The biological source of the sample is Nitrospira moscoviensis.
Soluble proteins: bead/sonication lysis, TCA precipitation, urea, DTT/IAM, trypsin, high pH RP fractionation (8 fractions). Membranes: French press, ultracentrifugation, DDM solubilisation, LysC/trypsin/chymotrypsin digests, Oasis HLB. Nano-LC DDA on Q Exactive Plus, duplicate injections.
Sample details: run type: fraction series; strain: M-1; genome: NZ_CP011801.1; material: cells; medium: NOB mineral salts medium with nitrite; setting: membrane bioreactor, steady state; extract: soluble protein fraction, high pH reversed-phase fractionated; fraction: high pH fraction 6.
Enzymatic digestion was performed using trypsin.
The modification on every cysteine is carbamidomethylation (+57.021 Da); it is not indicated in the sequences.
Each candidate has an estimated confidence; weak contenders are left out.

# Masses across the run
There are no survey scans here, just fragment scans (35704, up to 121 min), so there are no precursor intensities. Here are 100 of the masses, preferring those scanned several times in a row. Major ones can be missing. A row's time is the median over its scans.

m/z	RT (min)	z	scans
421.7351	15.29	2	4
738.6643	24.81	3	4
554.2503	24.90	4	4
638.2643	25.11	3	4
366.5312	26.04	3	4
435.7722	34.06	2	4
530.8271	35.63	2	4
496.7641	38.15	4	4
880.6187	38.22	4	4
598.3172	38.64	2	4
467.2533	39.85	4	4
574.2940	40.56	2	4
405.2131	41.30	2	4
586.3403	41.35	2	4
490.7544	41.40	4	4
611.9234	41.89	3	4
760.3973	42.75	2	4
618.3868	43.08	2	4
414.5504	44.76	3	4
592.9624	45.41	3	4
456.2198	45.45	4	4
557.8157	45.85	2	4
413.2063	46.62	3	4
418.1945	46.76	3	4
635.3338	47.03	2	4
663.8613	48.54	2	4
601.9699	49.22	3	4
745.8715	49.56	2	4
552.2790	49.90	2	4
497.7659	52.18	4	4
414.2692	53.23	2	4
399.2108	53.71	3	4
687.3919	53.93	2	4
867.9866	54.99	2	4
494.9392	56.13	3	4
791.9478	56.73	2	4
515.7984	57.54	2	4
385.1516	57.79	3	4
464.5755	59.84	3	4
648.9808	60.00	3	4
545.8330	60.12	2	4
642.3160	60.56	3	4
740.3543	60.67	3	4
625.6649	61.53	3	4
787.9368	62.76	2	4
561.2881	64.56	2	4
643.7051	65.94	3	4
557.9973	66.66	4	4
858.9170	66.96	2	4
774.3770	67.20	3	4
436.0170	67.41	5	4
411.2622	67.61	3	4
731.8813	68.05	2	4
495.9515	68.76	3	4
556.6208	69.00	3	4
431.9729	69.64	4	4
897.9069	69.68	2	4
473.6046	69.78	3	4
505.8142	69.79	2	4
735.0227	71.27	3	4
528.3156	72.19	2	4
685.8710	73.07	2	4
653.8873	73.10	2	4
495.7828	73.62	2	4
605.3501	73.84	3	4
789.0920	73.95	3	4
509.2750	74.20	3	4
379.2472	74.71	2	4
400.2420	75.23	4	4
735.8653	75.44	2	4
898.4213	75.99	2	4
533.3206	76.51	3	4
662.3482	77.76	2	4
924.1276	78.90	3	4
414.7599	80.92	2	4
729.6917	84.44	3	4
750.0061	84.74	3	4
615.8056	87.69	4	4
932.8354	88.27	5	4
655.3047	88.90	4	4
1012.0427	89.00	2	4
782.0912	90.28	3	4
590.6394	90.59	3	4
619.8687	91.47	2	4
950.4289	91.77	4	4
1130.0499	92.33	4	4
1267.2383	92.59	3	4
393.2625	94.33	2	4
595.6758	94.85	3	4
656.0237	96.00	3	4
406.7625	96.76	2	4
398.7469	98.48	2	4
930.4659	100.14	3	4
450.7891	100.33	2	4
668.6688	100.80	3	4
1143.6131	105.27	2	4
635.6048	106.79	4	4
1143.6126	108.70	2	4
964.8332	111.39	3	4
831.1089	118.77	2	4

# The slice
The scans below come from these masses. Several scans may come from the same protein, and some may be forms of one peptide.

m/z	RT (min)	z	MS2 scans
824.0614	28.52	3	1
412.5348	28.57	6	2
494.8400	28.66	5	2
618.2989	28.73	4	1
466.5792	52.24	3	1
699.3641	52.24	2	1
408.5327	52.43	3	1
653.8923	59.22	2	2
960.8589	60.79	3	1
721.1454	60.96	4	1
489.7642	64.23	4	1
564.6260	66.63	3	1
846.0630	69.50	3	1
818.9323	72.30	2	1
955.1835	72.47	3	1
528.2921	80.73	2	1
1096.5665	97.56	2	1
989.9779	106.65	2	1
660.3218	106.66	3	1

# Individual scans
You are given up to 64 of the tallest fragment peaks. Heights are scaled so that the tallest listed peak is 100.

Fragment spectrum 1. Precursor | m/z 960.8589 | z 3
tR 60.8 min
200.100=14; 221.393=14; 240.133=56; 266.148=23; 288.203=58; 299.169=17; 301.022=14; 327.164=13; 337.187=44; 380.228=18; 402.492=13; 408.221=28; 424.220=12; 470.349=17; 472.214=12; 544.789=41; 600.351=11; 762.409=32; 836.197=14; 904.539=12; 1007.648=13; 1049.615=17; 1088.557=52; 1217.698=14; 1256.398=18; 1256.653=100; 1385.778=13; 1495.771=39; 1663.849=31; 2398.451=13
Putative IDs: {"QAVAAKPAAIQPAPAPAAPAPTGAPVYDLR": "90%"}
Fragment ions:
m/z 200.100: b2
m/z 240.133: PAA internal
m/z 266.148: PAP internal
m/z 288.203: y2
m/z 299.169: b3
m/z 327.164: APTG internal
m/z 337.187: PAPA internal
m/z 408.221: y7-H2O++
m/z 424.220: b5-NH3
m/z 544.789: y10++
m/z 600.351: b13-H2O++
m/z 762.409: y6
m/z 904.539: b10-NH3
m/z 1049.615: b11
m/z 1088.557: y10
m/z 1217.698: b13
m/z 1256.653: y12
m/z 1385.778: b15
m/z 1495.771: y15
m/z 1663.849: y17

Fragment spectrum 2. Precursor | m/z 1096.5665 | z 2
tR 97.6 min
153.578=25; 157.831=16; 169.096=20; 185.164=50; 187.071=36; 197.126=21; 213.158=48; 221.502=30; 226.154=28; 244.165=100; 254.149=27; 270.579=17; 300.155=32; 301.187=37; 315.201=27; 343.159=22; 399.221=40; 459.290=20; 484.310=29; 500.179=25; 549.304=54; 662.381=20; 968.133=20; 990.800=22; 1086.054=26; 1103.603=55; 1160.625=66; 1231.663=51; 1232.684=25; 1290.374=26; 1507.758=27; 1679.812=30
Putative IDs: {"LVEGIGDFEAGPGSTVLSFAPK selected as M+1": "99%"}
Fragment ions:
m/z 169.096: AP internal
m/z 185.164: a2
m/z 187.071: EG internal
m/z 213.158: b2
m/z 226.154: y2-H2O
m/z 244.165: y2
m/z 300.155: EGI internal
m/z 315.201: y3
m/z 343.159: GIGD internal
m/z 399.221: b4
m/z 549.304: y5
m/z 662.381: y6
m/z 1103.603: y11
m/z 1160.625: y12
m/z 1231.663: y13
m/z 1507.758: y15
m/z 1679.812: y17

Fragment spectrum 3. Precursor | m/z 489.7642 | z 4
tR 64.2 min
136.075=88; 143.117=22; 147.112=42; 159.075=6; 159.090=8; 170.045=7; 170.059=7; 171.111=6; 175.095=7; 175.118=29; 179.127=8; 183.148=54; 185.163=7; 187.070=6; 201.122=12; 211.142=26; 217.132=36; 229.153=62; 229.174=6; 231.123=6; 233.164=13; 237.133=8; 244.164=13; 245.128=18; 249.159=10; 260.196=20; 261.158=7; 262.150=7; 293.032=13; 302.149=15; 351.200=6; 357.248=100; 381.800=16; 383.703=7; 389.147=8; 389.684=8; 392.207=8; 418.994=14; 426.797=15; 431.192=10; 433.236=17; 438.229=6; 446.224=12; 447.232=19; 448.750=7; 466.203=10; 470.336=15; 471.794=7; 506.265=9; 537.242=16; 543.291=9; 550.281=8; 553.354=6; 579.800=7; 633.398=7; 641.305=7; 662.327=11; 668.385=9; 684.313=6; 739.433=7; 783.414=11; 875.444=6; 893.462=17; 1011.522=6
Putative IDs: {"YDKHHLVPFGEYIPLK": "90%"}
Fragment ions:
m/z 136.075: imm(Y)
m/z 147.112: y1
m/z 179.127: y3++
m/z 260.196: y2
m/z 302.149: PFG internal
m/z 357.248: y3
m/z 431.192: PFGE internal
m/z 438.229: b7-H2O++
m/z 447.232: b7++
m/z 470.336: y4
m/z 633.398: y5
m/z 662.327: b11++
m/z 875.444: b7-H2O
m/z 893.462: b7

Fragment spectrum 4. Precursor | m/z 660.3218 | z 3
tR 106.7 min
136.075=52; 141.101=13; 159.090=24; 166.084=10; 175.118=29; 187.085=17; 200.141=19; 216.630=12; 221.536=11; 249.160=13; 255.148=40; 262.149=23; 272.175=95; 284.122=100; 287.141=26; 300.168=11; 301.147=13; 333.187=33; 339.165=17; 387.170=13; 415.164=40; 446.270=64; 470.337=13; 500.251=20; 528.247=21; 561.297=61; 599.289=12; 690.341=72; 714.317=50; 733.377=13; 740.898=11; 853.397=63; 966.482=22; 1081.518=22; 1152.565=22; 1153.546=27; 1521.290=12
Putative IDs: {"WIPADMIADLYEDLASR": "99%"}
Fragment ions:
m/z 136.075: imm(Y)
m/z 159.090: imm(W)
m/z 175.118: y1
m/z 262.149: y2
m/z 272.175: a2
m/z 284.122: PAD internal
m/z 300.168: b2
m/z 333.187: y3
m/z 415.164: PADM internal
m/z 446.270: y4
m/z 528.247: y14+++
m/z 561.297: y5
m/z 690.341: y6
m/z 714.317: b6
m/z 853.397: y7
m/z 966.482: y8
m/z 1081.518: y9
m/z 1152.565: y10

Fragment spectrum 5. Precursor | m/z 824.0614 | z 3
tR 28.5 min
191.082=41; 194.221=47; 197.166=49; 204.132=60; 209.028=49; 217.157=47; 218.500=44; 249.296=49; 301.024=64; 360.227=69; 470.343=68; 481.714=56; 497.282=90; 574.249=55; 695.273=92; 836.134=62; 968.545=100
Putative IDs: {"ISGCHNSCAQHHISTIGLHGVGK": "60%"}
Fragment ions:
m/z 204.132: y2
m/z 360.227: y4
m/z 497.282: y5
m/z 695.273: b12++
m/z 968.545: y10

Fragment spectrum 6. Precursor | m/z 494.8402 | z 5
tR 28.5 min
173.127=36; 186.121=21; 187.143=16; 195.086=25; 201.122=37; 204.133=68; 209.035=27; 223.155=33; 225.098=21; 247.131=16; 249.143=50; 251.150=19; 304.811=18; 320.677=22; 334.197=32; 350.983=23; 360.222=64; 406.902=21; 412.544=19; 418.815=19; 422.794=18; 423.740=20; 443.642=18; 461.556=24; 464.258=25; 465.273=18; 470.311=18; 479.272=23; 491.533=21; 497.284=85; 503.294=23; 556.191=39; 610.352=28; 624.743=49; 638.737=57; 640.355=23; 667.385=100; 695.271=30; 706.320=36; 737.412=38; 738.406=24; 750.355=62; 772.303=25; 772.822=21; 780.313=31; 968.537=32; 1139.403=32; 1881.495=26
Putative IDs: {"ISGCHNSCAQHHISTIGLHGVGK": "90%"}
Fragment ions:
m/z 173.127: a2
m/z 186.121: y2-H2O
m/z 201.122: b2
m/z 204.133: y2
m/z 249.143: y5++
m/z 334.197: y7++
m/z 360.222: y4
m/z 406.902: y12+++
m/z 497.284: y5
m/z 667.385: y7
m/z 695.271: b12++
m/z 968.537: y10

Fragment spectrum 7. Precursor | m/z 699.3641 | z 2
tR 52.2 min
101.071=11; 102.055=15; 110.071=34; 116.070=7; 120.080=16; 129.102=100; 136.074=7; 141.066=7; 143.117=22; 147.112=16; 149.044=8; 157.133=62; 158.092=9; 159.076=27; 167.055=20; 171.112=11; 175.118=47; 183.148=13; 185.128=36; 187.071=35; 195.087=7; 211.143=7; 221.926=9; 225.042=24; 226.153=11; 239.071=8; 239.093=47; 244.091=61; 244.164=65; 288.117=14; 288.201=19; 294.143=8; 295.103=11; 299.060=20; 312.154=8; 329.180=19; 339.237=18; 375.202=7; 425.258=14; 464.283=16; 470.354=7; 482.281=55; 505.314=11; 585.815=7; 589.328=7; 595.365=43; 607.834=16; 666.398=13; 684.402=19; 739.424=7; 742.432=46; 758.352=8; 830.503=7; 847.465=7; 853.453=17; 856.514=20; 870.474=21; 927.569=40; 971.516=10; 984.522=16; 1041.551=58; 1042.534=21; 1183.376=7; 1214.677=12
Putative IDs: {"GEGLGNQFLGHIR": "99%"}
Fragment ions:
m/z 101.071: imm(Q)
m/z 102.055: imm(E)
m/z 110.071: imm(H)
m/z 120.080: imm(F)
m/z 158.092: y1-NH3
m/z 159.076: a2
m/z 175.118: y1
m/z 187.071: b2
m/z 244.091: b3
m/z 288.201: y2
m/z 425.258: y3
m/z 482.281: y4
m/z 595.365: y5
m/z 742.432: y6
m/z 984.522: y8
m/z 1041.551: y9

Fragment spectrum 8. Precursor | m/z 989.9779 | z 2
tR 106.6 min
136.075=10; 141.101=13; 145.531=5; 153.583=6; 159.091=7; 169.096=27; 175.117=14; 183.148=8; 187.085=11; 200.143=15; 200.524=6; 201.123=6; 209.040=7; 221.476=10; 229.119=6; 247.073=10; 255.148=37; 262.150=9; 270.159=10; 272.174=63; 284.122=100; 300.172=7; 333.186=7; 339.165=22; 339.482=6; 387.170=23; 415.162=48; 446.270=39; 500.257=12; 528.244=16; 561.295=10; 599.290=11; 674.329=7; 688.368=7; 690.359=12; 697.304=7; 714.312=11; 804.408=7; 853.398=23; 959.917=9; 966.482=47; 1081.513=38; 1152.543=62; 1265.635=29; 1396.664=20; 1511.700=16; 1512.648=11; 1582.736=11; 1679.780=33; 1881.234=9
The same neutral mass as scan 4, at another charge and at about the same time. Recurring here: that scan's y2, y3, y4, y5, y7, y8, y9 and y10.
Putative IDs: {"WIPADMIADLYEDLASR": "99%"}
Fragment ions:
m/z 136.075: imm(Y)
m/z 141.101: PA-CO internal
m/z 159.091: imm(W)
m/z 169.096: PA internal
m/z 175.117: y1
m/z 201.123: DL-CO internal
m/z 229.119: DL internal
m/z 247.073: DM internal
m/z 262.150: y2
m/z 272.174: a2
m/z 284.122: PAD internal
m/z 300.172: b2
m/z 333.186: y3
m/z 415.162: PADM internal
m/z 446.270: y4
m/z 528.244: PADMI internal
m/z 561.295: y5
m/z 853.398: y7
m/z 966.482: y8
m/z 1081.513: y9
m/z 1152.543: y10
m/z 1265.635: y11
m/z 1396.664: y12
m/z 1511.700: y13
m/z 1582.736: y14
m/z 1679.780: y15

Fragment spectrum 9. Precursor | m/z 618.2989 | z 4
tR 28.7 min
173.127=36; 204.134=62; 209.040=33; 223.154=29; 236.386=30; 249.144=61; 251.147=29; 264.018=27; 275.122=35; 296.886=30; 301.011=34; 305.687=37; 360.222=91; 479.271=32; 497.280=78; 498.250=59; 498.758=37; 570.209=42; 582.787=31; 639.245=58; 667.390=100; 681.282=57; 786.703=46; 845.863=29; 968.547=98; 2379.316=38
Same neutral mass as scan 6, in a different charge state and at about the same time. Shared peaks include that scan's y2, y4, y5, y5++, y7 and y10.
Putative IDs: {"ISGCHNSCAQHHISTIGLHGVGK": "90%"}
Fragment ions:
m/z 173.127: a2
m/z 204.134: y2
m/z 223.154: HI-CO internal
m/z 249.144: y5++
m/z 251.147: HI internal
m/z 275.122: HH internal
m/z 305.687: y6++
m/z 360.222: y4
m/z 497.280: y5
m/z 667.390: y7
m/z 845.863: b15++
m/z 968.547: y10

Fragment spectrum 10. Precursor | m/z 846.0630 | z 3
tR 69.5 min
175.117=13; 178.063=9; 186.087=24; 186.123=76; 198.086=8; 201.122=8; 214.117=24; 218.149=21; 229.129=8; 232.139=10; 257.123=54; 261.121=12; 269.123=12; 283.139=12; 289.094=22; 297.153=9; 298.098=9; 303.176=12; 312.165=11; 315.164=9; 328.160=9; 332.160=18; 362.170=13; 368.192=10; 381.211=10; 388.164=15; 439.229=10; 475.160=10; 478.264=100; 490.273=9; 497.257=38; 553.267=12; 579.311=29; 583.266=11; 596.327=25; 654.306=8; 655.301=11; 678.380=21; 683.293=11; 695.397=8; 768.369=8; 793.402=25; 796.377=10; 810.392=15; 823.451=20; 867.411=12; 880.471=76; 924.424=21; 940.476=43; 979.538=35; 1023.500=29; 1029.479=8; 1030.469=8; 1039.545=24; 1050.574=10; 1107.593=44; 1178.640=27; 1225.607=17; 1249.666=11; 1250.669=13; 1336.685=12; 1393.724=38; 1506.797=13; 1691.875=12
Putative IDs: {"NVTACHLAGVCQGEVFDVTPYAK": "99%"}
Fragment ions:
m/z 186.087: QG internal
m/z 186.123: a2
m/z 201.122: y2-NH3
m/z 214.117: b2
m/z 218.149: y2
m/z 261.121: PY internal
m/z 289.094: CQ internal
m/z 297.153: b3-H2O
m/z 298.098: CH internal
m/z 315.164: b3
m/z 332.160: PYA internal
m/z 362.170: VFD internal
m/z 368.192: b4-H2O
m/z 381.211: y3
m/z 388.164: VCQ internal
m/z 475.160: CQGE internal
m/z 478.264: y4
m/z 579.311: y5
m/z 583.266: b11-H2O++
m/z 678.380: y6
m/z 683.293: b6
m/z 793.402: y7
m/z 796.377: b7
m/z 867.411: b8
m/z 924.424: b9
m/z 940.476: y8
m/z 1023.500: b10
m/z 1039.545: y9
m/z 1225.607: y11

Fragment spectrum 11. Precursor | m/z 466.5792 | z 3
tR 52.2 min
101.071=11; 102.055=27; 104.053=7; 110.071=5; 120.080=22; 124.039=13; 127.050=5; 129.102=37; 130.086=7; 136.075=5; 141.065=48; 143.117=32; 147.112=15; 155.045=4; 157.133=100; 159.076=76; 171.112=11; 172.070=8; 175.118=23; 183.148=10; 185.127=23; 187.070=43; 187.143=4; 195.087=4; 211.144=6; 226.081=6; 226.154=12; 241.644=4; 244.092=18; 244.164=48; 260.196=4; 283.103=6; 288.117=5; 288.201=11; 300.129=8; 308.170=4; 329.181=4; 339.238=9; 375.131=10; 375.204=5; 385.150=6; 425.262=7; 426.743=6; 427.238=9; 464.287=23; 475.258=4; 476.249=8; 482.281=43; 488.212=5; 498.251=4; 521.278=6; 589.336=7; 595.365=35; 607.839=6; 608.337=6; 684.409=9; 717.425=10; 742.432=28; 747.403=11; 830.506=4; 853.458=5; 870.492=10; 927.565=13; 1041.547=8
The same neutral mass as scan 7, in a different charge state and at about the same time. Recurring here: that scan's b3, y1, y2, y3, y4, y5, y6 and y9.
Putative IDs: {"GEGLGNQFLGHIR": "99%"}
Fragment ions:
m/z 101.071: imm(Q)
m/z 102.055: imm(E)
m/z 110.071: imm(H)
m/z 120.080: imm(F)
m/z 159.076: a2
m/z 175.118: y1
m/z 187.070: b2
m/z 226.081: b3-H2O
m/z 241.644: y4++
m/z 244.092: b3
m/z 288.201: y2
m/z 300.129: GNQ internal
m/z 308.170: LGH internal
m/z 425.262: y3
m/z 427.238: y7-NH3++
m/z 482.281: y4
m/z 521.278: y9++
m/z 595.365: y5
m/z 742.432: y6
m/z 853.458: y7-NH3
m/z 870.492: y7
m/z 1041.547: y9
Likely also present: ALTGEPLKITMPK (3+), giving y1 147.112, b2 185.127, y2 244.164, y3 375.204, y4 476.249, y5 589.336, y6 717.425, y8 927.565

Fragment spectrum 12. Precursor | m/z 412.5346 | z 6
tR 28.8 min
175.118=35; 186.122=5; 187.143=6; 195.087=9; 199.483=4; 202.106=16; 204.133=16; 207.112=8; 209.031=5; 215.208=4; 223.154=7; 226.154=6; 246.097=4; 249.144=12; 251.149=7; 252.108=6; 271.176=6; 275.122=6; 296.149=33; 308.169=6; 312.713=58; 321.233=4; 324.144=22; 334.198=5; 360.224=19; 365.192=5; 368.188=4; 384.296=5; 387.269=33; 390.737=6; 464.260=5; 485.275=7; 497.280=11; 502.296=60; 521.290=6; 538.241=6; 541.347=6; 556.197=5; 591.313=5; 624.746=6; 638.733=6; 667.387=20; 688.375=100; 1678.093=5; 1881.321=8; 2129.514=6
The same neutral mass as scan 6, in a different charge state and at about the same time. Shared peaks include scan 6's y2, y4, y5, y5++, y7 and y7++.
Putative IDs: {"ISGCHNSCAQHHISTIGLHGVGK": "60%"}
Fragment ions:
m/z 186.122: y2-H2O
m/z 204.133: y2
m/z 249.144: y5++
m/z 334.198: y7++
m/z 360.224: y4
m/z 390.737: y8++
m/z 497.280: y5
m/z 667.387: y7

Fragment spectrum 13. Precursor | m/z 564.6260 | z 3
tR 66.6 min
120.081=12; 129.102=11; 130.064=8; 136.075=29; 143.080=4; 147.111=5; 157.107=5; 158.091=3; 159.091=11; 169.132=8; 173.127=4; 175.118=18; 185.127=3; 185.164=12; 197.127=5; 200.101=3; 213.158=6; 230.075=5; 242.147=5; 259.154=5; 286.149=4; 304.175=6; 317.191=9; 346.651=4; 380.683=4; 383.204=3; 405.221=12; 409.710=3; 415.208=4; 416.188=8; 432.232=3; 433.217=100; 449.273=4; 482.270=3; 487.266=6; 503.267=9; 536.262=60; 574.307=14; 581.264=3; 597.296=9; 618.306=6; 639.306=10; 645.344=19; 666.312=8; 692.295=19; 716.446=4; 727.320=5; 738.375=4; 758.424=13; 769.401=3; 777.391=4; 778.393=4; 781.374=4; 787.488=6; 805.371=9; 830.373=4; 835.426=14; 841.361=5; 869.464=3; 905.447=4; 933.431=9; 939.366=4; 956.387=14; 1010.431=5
Putative IDs: {"ERDYQLQLAAWAAR selected as M+1": "99%"}
Fragment ions:
m/z 136.075: imm(Y)
m/z 157.107: y1-H2O
m/z 158.091: y1-NH3
m/z 159.091: imm(W)
m/z 175.118: y1
m/z 286.149: b2
m/z 317.191: y3
m/z 346.651: b5++
m/z 503.267: y4
m/z 574.307: y5
m/z 645.344: y6
m/z 692.295: b5
m/z 758.424: y7
m/z 805.371: b6
m/z 869.464: y8-NH3
m/z 905.447: a7
m/z 933.431: b7

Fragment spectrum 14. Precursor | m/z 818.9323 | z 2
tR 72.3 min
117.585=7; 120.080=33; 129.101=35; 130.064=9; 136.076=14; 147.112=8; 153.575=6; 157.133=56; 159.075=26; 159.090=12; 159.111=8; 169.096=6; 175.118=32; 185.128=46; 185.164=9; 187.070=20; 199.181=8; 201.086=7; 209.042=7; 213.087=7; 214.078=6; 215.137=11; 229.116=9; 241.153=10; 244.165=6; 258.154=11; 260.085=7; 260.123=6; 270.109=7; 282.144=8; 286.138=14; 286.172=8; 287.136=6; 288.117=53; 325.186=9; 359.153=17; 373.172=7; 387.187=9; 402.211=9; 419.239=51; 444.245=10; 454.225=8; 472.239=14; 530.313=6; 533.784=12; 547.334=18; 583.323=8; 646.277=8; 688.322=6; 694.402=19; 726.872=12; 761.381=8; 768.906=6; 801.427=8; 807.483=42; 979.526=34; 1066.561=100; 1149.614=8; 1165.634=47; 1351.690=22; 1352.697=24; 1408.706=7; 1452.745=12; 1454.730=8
Putative IDs: {"ALTGEVSGDLFKPFR": "99%"}
Fragment ions:
m/z 120.080: imm(F)
m/z 157.133: a2
m/z 159.075: TG internal
m/z 175.118: y1
m/z 185.128: b2
m/z 187.070: GE internal
m/z 215.137: LT internal
m/z 229.116: EV internal
m/z 260.085: SGD internal
m/z 270.109: TGE-H2O internal
m/z 286.138: GEV internal
m/z 286.172: b3
m/z 288.117: TGE internal
m/z 325.186: b4-H2O
m/z 359.153: VSGD internal
m/z 373.172: GEVS internal
m/z 387.187: TGEV internal
m/z 402.211: y3-NH3
m/z 419.239: y3
m/z 444.245: a5
m/z 454.225: b5-H2O
m/z 472.239: b5
m/z 530.313: y4-NH3
m/z 533.784: y9++
m/z 547.334: y4
m/z 583.323: y10++
m/z 694.402: y5
m/z 726.872: y13++
m/z 807.483: y6
m/z 979.526: y8
m/z 1066.561: y9
m/z 1165.634: y10
m/z 1351.690: y12
m/z 1352.697: y12 isotope
m/z 1452.745: y13

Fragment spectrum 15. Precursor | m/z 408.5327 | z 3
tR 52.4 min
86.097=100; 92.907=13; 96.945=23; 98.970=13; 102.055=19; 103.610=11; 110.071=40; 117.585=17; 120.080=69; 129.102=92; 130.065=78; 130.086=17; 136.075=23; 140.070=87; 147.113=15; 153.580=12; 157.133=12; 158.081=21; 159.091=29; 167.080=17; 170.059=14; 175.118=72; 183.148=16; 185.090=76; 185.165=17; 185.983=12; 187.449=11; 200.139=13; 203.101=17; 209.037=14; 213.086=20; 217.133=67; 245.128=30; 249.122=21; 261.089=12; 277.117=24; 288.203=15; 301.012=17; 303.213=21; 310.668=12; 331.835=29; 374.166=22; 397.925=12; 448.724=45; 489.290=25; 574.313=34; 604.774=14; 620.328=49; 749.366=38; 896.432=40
Putative IDs: {"ETPFEMWKR": "99%"}
Fragment ions:
m/z 102.055: a1
m/z 120.080: imm(F)
m/z 159.091: imm(W)
m/z 175.118: y1
m/z 203.101: a2
m/z 213.086: b2-H2O
m/z 303.213: y2
m/z 310.668: y4++
m/z 331.835: y7+++
m/z 374.166: PFE internal
m/z 448.724: y6++
m/z 489.290: y3
m/z 620.328: y4
m/z 749.366: y5
m/z 896.432: y6

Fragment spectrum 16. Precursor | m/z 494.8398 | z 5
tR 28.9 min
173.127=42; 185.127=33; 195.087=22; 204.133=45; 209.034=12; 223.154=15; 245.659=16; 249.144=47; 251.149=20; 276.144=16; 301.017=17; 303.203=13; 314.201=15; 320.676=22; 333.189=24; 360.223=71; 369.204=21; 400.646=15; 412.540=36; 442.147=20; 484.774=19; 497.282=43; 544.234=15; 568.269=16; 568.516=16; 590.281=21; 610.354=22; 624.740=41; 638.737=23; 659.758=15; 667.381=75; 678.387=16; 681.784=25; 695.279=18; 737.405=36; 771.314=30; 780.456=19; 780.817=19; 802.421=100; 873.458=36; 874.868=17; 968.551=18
Same precursor as scan 6 and at about the same time. The peaks in common include that scan's b12++, y2, y4, y5, y5++, y7 and y10.
Putative IDs: {"ISGCHNSCAQHHISTIGLHGVGK": "90%"}
Fragment ions:
m/z 173.127: a2
m/z 204.133: y2
m/z 249.144: y5++
m/z 303.203: y3
m/z 360.223: y4
m/z 442.147: SGCH internal
m/z 484.774: y10++
m/z 497.282: y5
m/z 667.381: y7
m/z 678.387: y13++
m/z 695.279: b12++
m/z 968.551: y10

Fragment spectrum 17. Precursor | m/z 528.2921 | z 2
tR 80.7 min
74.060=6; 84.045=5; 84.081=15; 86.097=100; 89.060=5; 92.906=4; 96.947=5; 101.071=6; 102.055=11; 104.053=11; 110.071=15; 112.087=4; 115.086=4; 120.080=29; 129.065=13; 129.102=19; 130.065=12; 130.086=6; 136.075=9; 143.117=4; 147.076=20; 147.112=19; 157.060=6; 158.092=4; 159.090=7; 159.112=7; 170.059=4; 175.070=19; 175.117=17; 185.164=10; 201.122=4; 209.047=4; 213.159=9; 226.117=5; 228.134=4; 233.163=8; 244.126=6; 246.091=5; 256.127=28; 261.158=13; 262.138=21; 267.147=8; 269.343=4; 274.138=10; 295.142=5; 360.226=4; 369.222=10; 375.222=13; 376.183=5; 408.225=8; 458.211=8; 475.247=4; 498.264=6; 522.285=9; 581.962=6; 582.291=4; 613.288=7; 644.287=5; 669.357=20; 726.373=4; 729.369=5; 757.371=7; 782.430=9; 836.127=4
Putative IDs: {"SSVLFFLDK": "99%"}
Fragment ions:
m/z 84.081: imm(K-NH3)
m/z 86.097: imm(L/I)
m/z 120.080: imm(F)
m/z 129.102: y1-H2O
m/z 130.086: y1-NH3
m/z 147.076: a2
m/z 147.112: y1
m/z 157.060: b2-H2O
m/z 175.070: b2
m/z 185.164: VL-CO internal
m/z 213.159: VL internal
m/z 233.163: LF-CO internal
m/z 244.126: y2-H2O
m/z 256.127: b3-H2O
m/z 261.158: LF internal
m/z 262.138: y2
m/z 267.147: FF-CO internal
m/z 274.138: b3
m/z 295.142: FF internal
m/z 360.226: VLF internal
m/z 375.222: y3
m/z 376.183: FLD internal
m/z 408.225: LFF internal
m/z 522.285: y4
m/z 669.357: y5
Likely also present: RWDWLVIDEPPR (3+), giving y1 175.117, y3 369.222, b3 458.211, y4 498.264, y5 613.288, b4 644.287, y6 726.373, b5 757.371

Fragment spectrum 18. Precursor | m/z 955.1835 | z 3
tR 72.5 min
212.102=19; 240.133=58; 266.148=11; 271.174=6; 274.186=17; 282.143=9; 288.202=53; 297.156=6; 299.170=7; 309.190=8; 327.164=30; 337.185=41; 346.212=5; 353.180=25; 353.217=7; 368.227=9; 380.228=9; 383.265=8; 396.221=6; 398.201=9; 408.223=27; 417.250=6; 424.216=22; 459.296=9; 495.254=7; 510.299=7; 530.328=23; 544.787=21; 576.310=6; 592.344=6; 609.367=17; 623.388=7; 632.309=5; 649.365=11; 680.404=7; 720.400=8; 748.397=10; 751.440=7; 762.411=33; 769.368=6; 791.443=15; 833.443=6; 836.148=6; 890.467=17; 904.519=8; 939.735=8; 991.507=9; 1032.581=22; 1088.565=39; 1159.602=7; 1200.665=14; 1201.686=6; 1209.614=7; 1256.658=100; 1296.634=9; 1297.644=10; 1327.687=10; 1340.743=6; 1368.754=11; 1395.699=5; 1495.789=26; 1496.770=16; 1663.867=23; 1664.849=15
Against scan 1, the neutral mass is about 17.03 Da lighter. The peaks in common include that scan's y2, y6, y10, y10++, y12, y15 and y17. Moved by the same mass: scan 1's b3 to 282.143, b11 to 1032.581, b13 to 1200.665, b15 to 1368.754.
Putative IDs: {"[-17.0265]-QAVAAKPAAIQPAPAPAAPAPTGAPVYDLR": "99%"}
Fragment ions:
m/z 240.133: PAA internal
m/z 266.148: PAP internal
m/z 271.174: y2-NH3
m/z 282.143: b3
m/z 288.202: y2
m/z 297.156: QPA internal
m/z 327.164: APTG internal
m/z 337.185: PAPA internal
m/z 353.180: b4
m/z 353.217: PAAI internal
m/z 368.227: AAKP internal
m/z 396.221: b9++
m/z 408.223: y7-H2O++
m/z 424.216: b5
m/z 495.254: PAPTGA internal
m/z 544.787: y10++
m/z 649.365: b7
m/z 720.400: b8
m/z 748.397: y15++
m/z 762.411: y6
m/z 791.443: b9
m/z 833.443: y7
m/z 890.467: y8
m/z 904.519: b10
m/z 991.507: y9
m/z 1032.581: b11
m/z 1088.565: y10
m/z 1159.602: y11
m/z 1200.665: b13
m/z 1256.658: y12
m/z 1327.687: y13
m/z 1368.754: b15
m/z 1495.789: y15
m/z 1663.867: y17

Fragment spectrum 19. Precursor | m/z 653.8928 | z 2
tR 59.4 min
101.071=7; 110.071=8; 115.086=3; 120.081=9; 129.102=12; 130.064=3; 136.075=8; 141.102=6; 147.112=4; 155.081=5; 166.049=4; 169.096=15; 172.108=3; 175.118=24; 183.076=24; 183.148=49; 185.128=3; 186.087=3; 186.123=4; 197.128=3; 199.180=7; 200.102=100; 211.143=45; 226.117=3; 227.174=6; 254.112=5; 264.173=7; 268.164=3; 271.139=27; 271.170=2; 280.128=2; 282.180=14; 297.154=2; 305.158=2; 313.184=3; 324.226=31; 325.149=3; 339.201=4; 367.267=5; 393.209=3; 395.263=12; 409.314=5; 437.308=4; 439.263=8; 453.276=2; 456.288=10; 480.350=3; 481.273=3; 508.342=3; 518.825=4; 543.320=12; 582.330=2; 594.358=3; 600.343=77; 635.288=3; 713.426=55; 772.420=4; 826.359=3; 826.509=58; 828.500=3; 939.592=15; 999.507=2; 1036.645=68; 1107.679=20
Putative IDs: {"AQAPILLGSPALR": "99%"}
Fragment ions:
m/z 101.071: imm(Q)
m/z 141.102: AP-CO internal
m/z 169.096: AP internal
m/z 172.108: a2
m/z 175.118: y1
m/z 183.076: b2-NH3
m/z 183.148: PI-CO internal
m/z 185.128: AL internal
m/z 199.180: IL-CO internal
m/z 200.102: b2
m/z 211.143: PI internal
m/z 227.174: IL internal
m/z 254.112: b3-NH3
m/z 271.139: b3
m/z 282.180: API internal
m/z 297.154: QAP internal
m/z 324.226: PIL internal
m/z 395.263: APIL internal
m/z 437.308: PILL internal
m/z 439.263: y4-NH3
m/z 453.276: a5
m/z 456.288: y4
m/z 481.273: b5
m/z 518.825: y10++
m/z 543.320: y5
m/z 582.330: y6-H2O
m/z 594.358: b6
m/z 600.343: y6
m/z 713.426: y7
m/z 826.509: y8
m/z 939.592: y9
m/z 1036.645: y10
m/z 1107.679: y11

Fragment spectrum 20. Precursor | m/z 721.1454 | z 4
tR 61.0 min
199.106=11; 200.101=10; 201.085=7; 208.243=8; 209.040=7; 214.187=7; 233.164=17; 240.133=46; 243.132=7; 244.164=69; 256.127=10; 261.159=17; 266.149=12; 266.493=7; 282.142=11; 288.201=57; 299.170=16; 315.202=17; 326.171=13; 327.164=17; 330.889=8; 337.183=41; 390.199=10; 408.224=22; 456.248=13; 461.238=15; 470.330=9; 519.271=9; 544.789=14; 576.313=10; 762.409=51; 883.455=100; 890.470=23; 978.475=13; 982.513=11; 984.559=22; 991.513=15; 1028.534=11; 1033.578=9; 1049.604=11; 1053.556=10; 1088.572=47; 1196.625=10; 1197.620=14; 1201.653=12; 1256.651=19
Putative IDs: {"QAVAAKPAAIQPAPAPAAPAPTGAPVYDLR selected as M+1": "90%"}
Fragment ions:
m/z 200.101: b2
m/z 240.133: PAA internal
m/z 256.127: PTG internal
m/z 266.149: PAP internal
m/z 282.142: b3-NH3
m/z 288.201: y2
m/z 299.170: b3
m/z 327.164: APTG internal
m/z 337.183: PAPA internal
m/z 408.224: y7-H2O++
m/z 544.789: y10++
m/z 762.409: y6
m/z 890.470: y8
m/z 991.513: y9
m/z 1028.534: y21-NH3++
m/z 1049.604: b11
m/z 1088.572: y10
m/z 1256.651: y12

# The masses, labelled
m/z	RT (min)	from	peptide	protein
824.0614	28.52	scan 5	ISGCHNSCAQHHISTIGLHGVGK (uncertain)	Putative Sulfite reductase, contains SirA-like domain (A0A0K2G838), if the peptide is right
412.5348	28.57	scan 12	ISGCHNSCAQHHISTIGLHGVGK (uncertain)	Putative Sulfite reductase, contains SirA-like domain (A0A0K2G838), if the peptide is right
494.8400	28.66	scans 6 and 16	ISGCHNSCAQHHISTIGLHGVGK	Putative Sulfite reductase, contains SirA-like domain (A0A0K2G838)
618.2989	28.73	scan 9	ISGCHNSCAQHHISTIGLHGVGK	Putative Sulfite reductase, contains SirA-like domain (A0A0K2G838)
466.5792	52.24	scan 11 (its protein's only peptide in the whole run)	GEGLGNQFLGHIR	ychF (rests on one peptide)
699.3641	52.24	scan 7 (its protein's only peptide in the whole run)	GEGLGNQFLGHIR	ychF (rests on one peptide)
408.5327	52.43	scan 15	ETPFEMWKR	Putative Sulfite reductase, contains SirA-like domain (A0A0K2G838)
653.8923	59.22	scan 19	AQAPILLGSPALR	lnt
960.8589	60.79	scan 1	QAVAAKPAAIQPAPAPAAPAPTGAPVYDLR	Putative Sulfite reductase, contains SirA-like domain (A0A0K2G838)
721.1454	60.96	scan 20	QAVAAKPAAIQPAPAPAAPAPTGAPVYDLR selected as M+1	Putative Sulfite reductase, contains SirA-like domain (A0A0K2G838)
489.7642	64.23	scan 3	YDKHHLVPFGEYIPLK	lnt
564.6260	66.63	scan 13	ERDYQLQLAAWAAR selected as M+1	lnt
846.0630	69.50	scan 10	NVTACHLAGVCQGEVFDVTPYAK	Putative Sulfite reductase, contains SirA-like domain (A0A0K2G838)
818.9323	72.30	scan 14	ALTGEVSGDLFKPFR	Putative Sulfite reductase, contains SirA-like domain (A0A0K2G838)
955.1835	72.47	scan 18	[-17.0265]-QAVAAKPAAIQPAPAPAAPAPTGAPVYDLR	Putative Sulfite reductase, contains SirA-like domain (A0A0K2G838)
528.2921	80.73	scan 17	SSVLFFLDK	lnt
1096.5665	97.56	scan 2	LVEGIGDFEAGPGSTVLSFAPK selected as M+1	lnt
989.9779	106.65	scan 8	WIPADMIADLYEDLASR	Putative Sulfite reductase, contains SirA-like domain (A0A0K2G838)
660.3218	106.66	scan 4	WIPADMIADLYEDLASR	Putative Sulfite reductase, contains SirA-like domain (A0A0K2G838)

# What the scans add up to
- Scans 1, 4, 6, 8, 9, 10, 14, 15, 16, 18 and 20: 6 peptides of Putative Sulfite reductase, contains SirA-like domain (NITMOv2_0334, A0A0K2G838). These scans cover residues 35-49, 136-158, 331-339, 394-410, 466-488 and 733-762 of its 832 residues. Scans 5 and 12 may belong here too.
- Scans 2, 3, 13, 17 and 19: 5 peptides of Apolipoprotein N-acyltransferase (lnt, A0A0K2GCV3). These scans cover residues 288-314 and 340-386 of its 537 residues.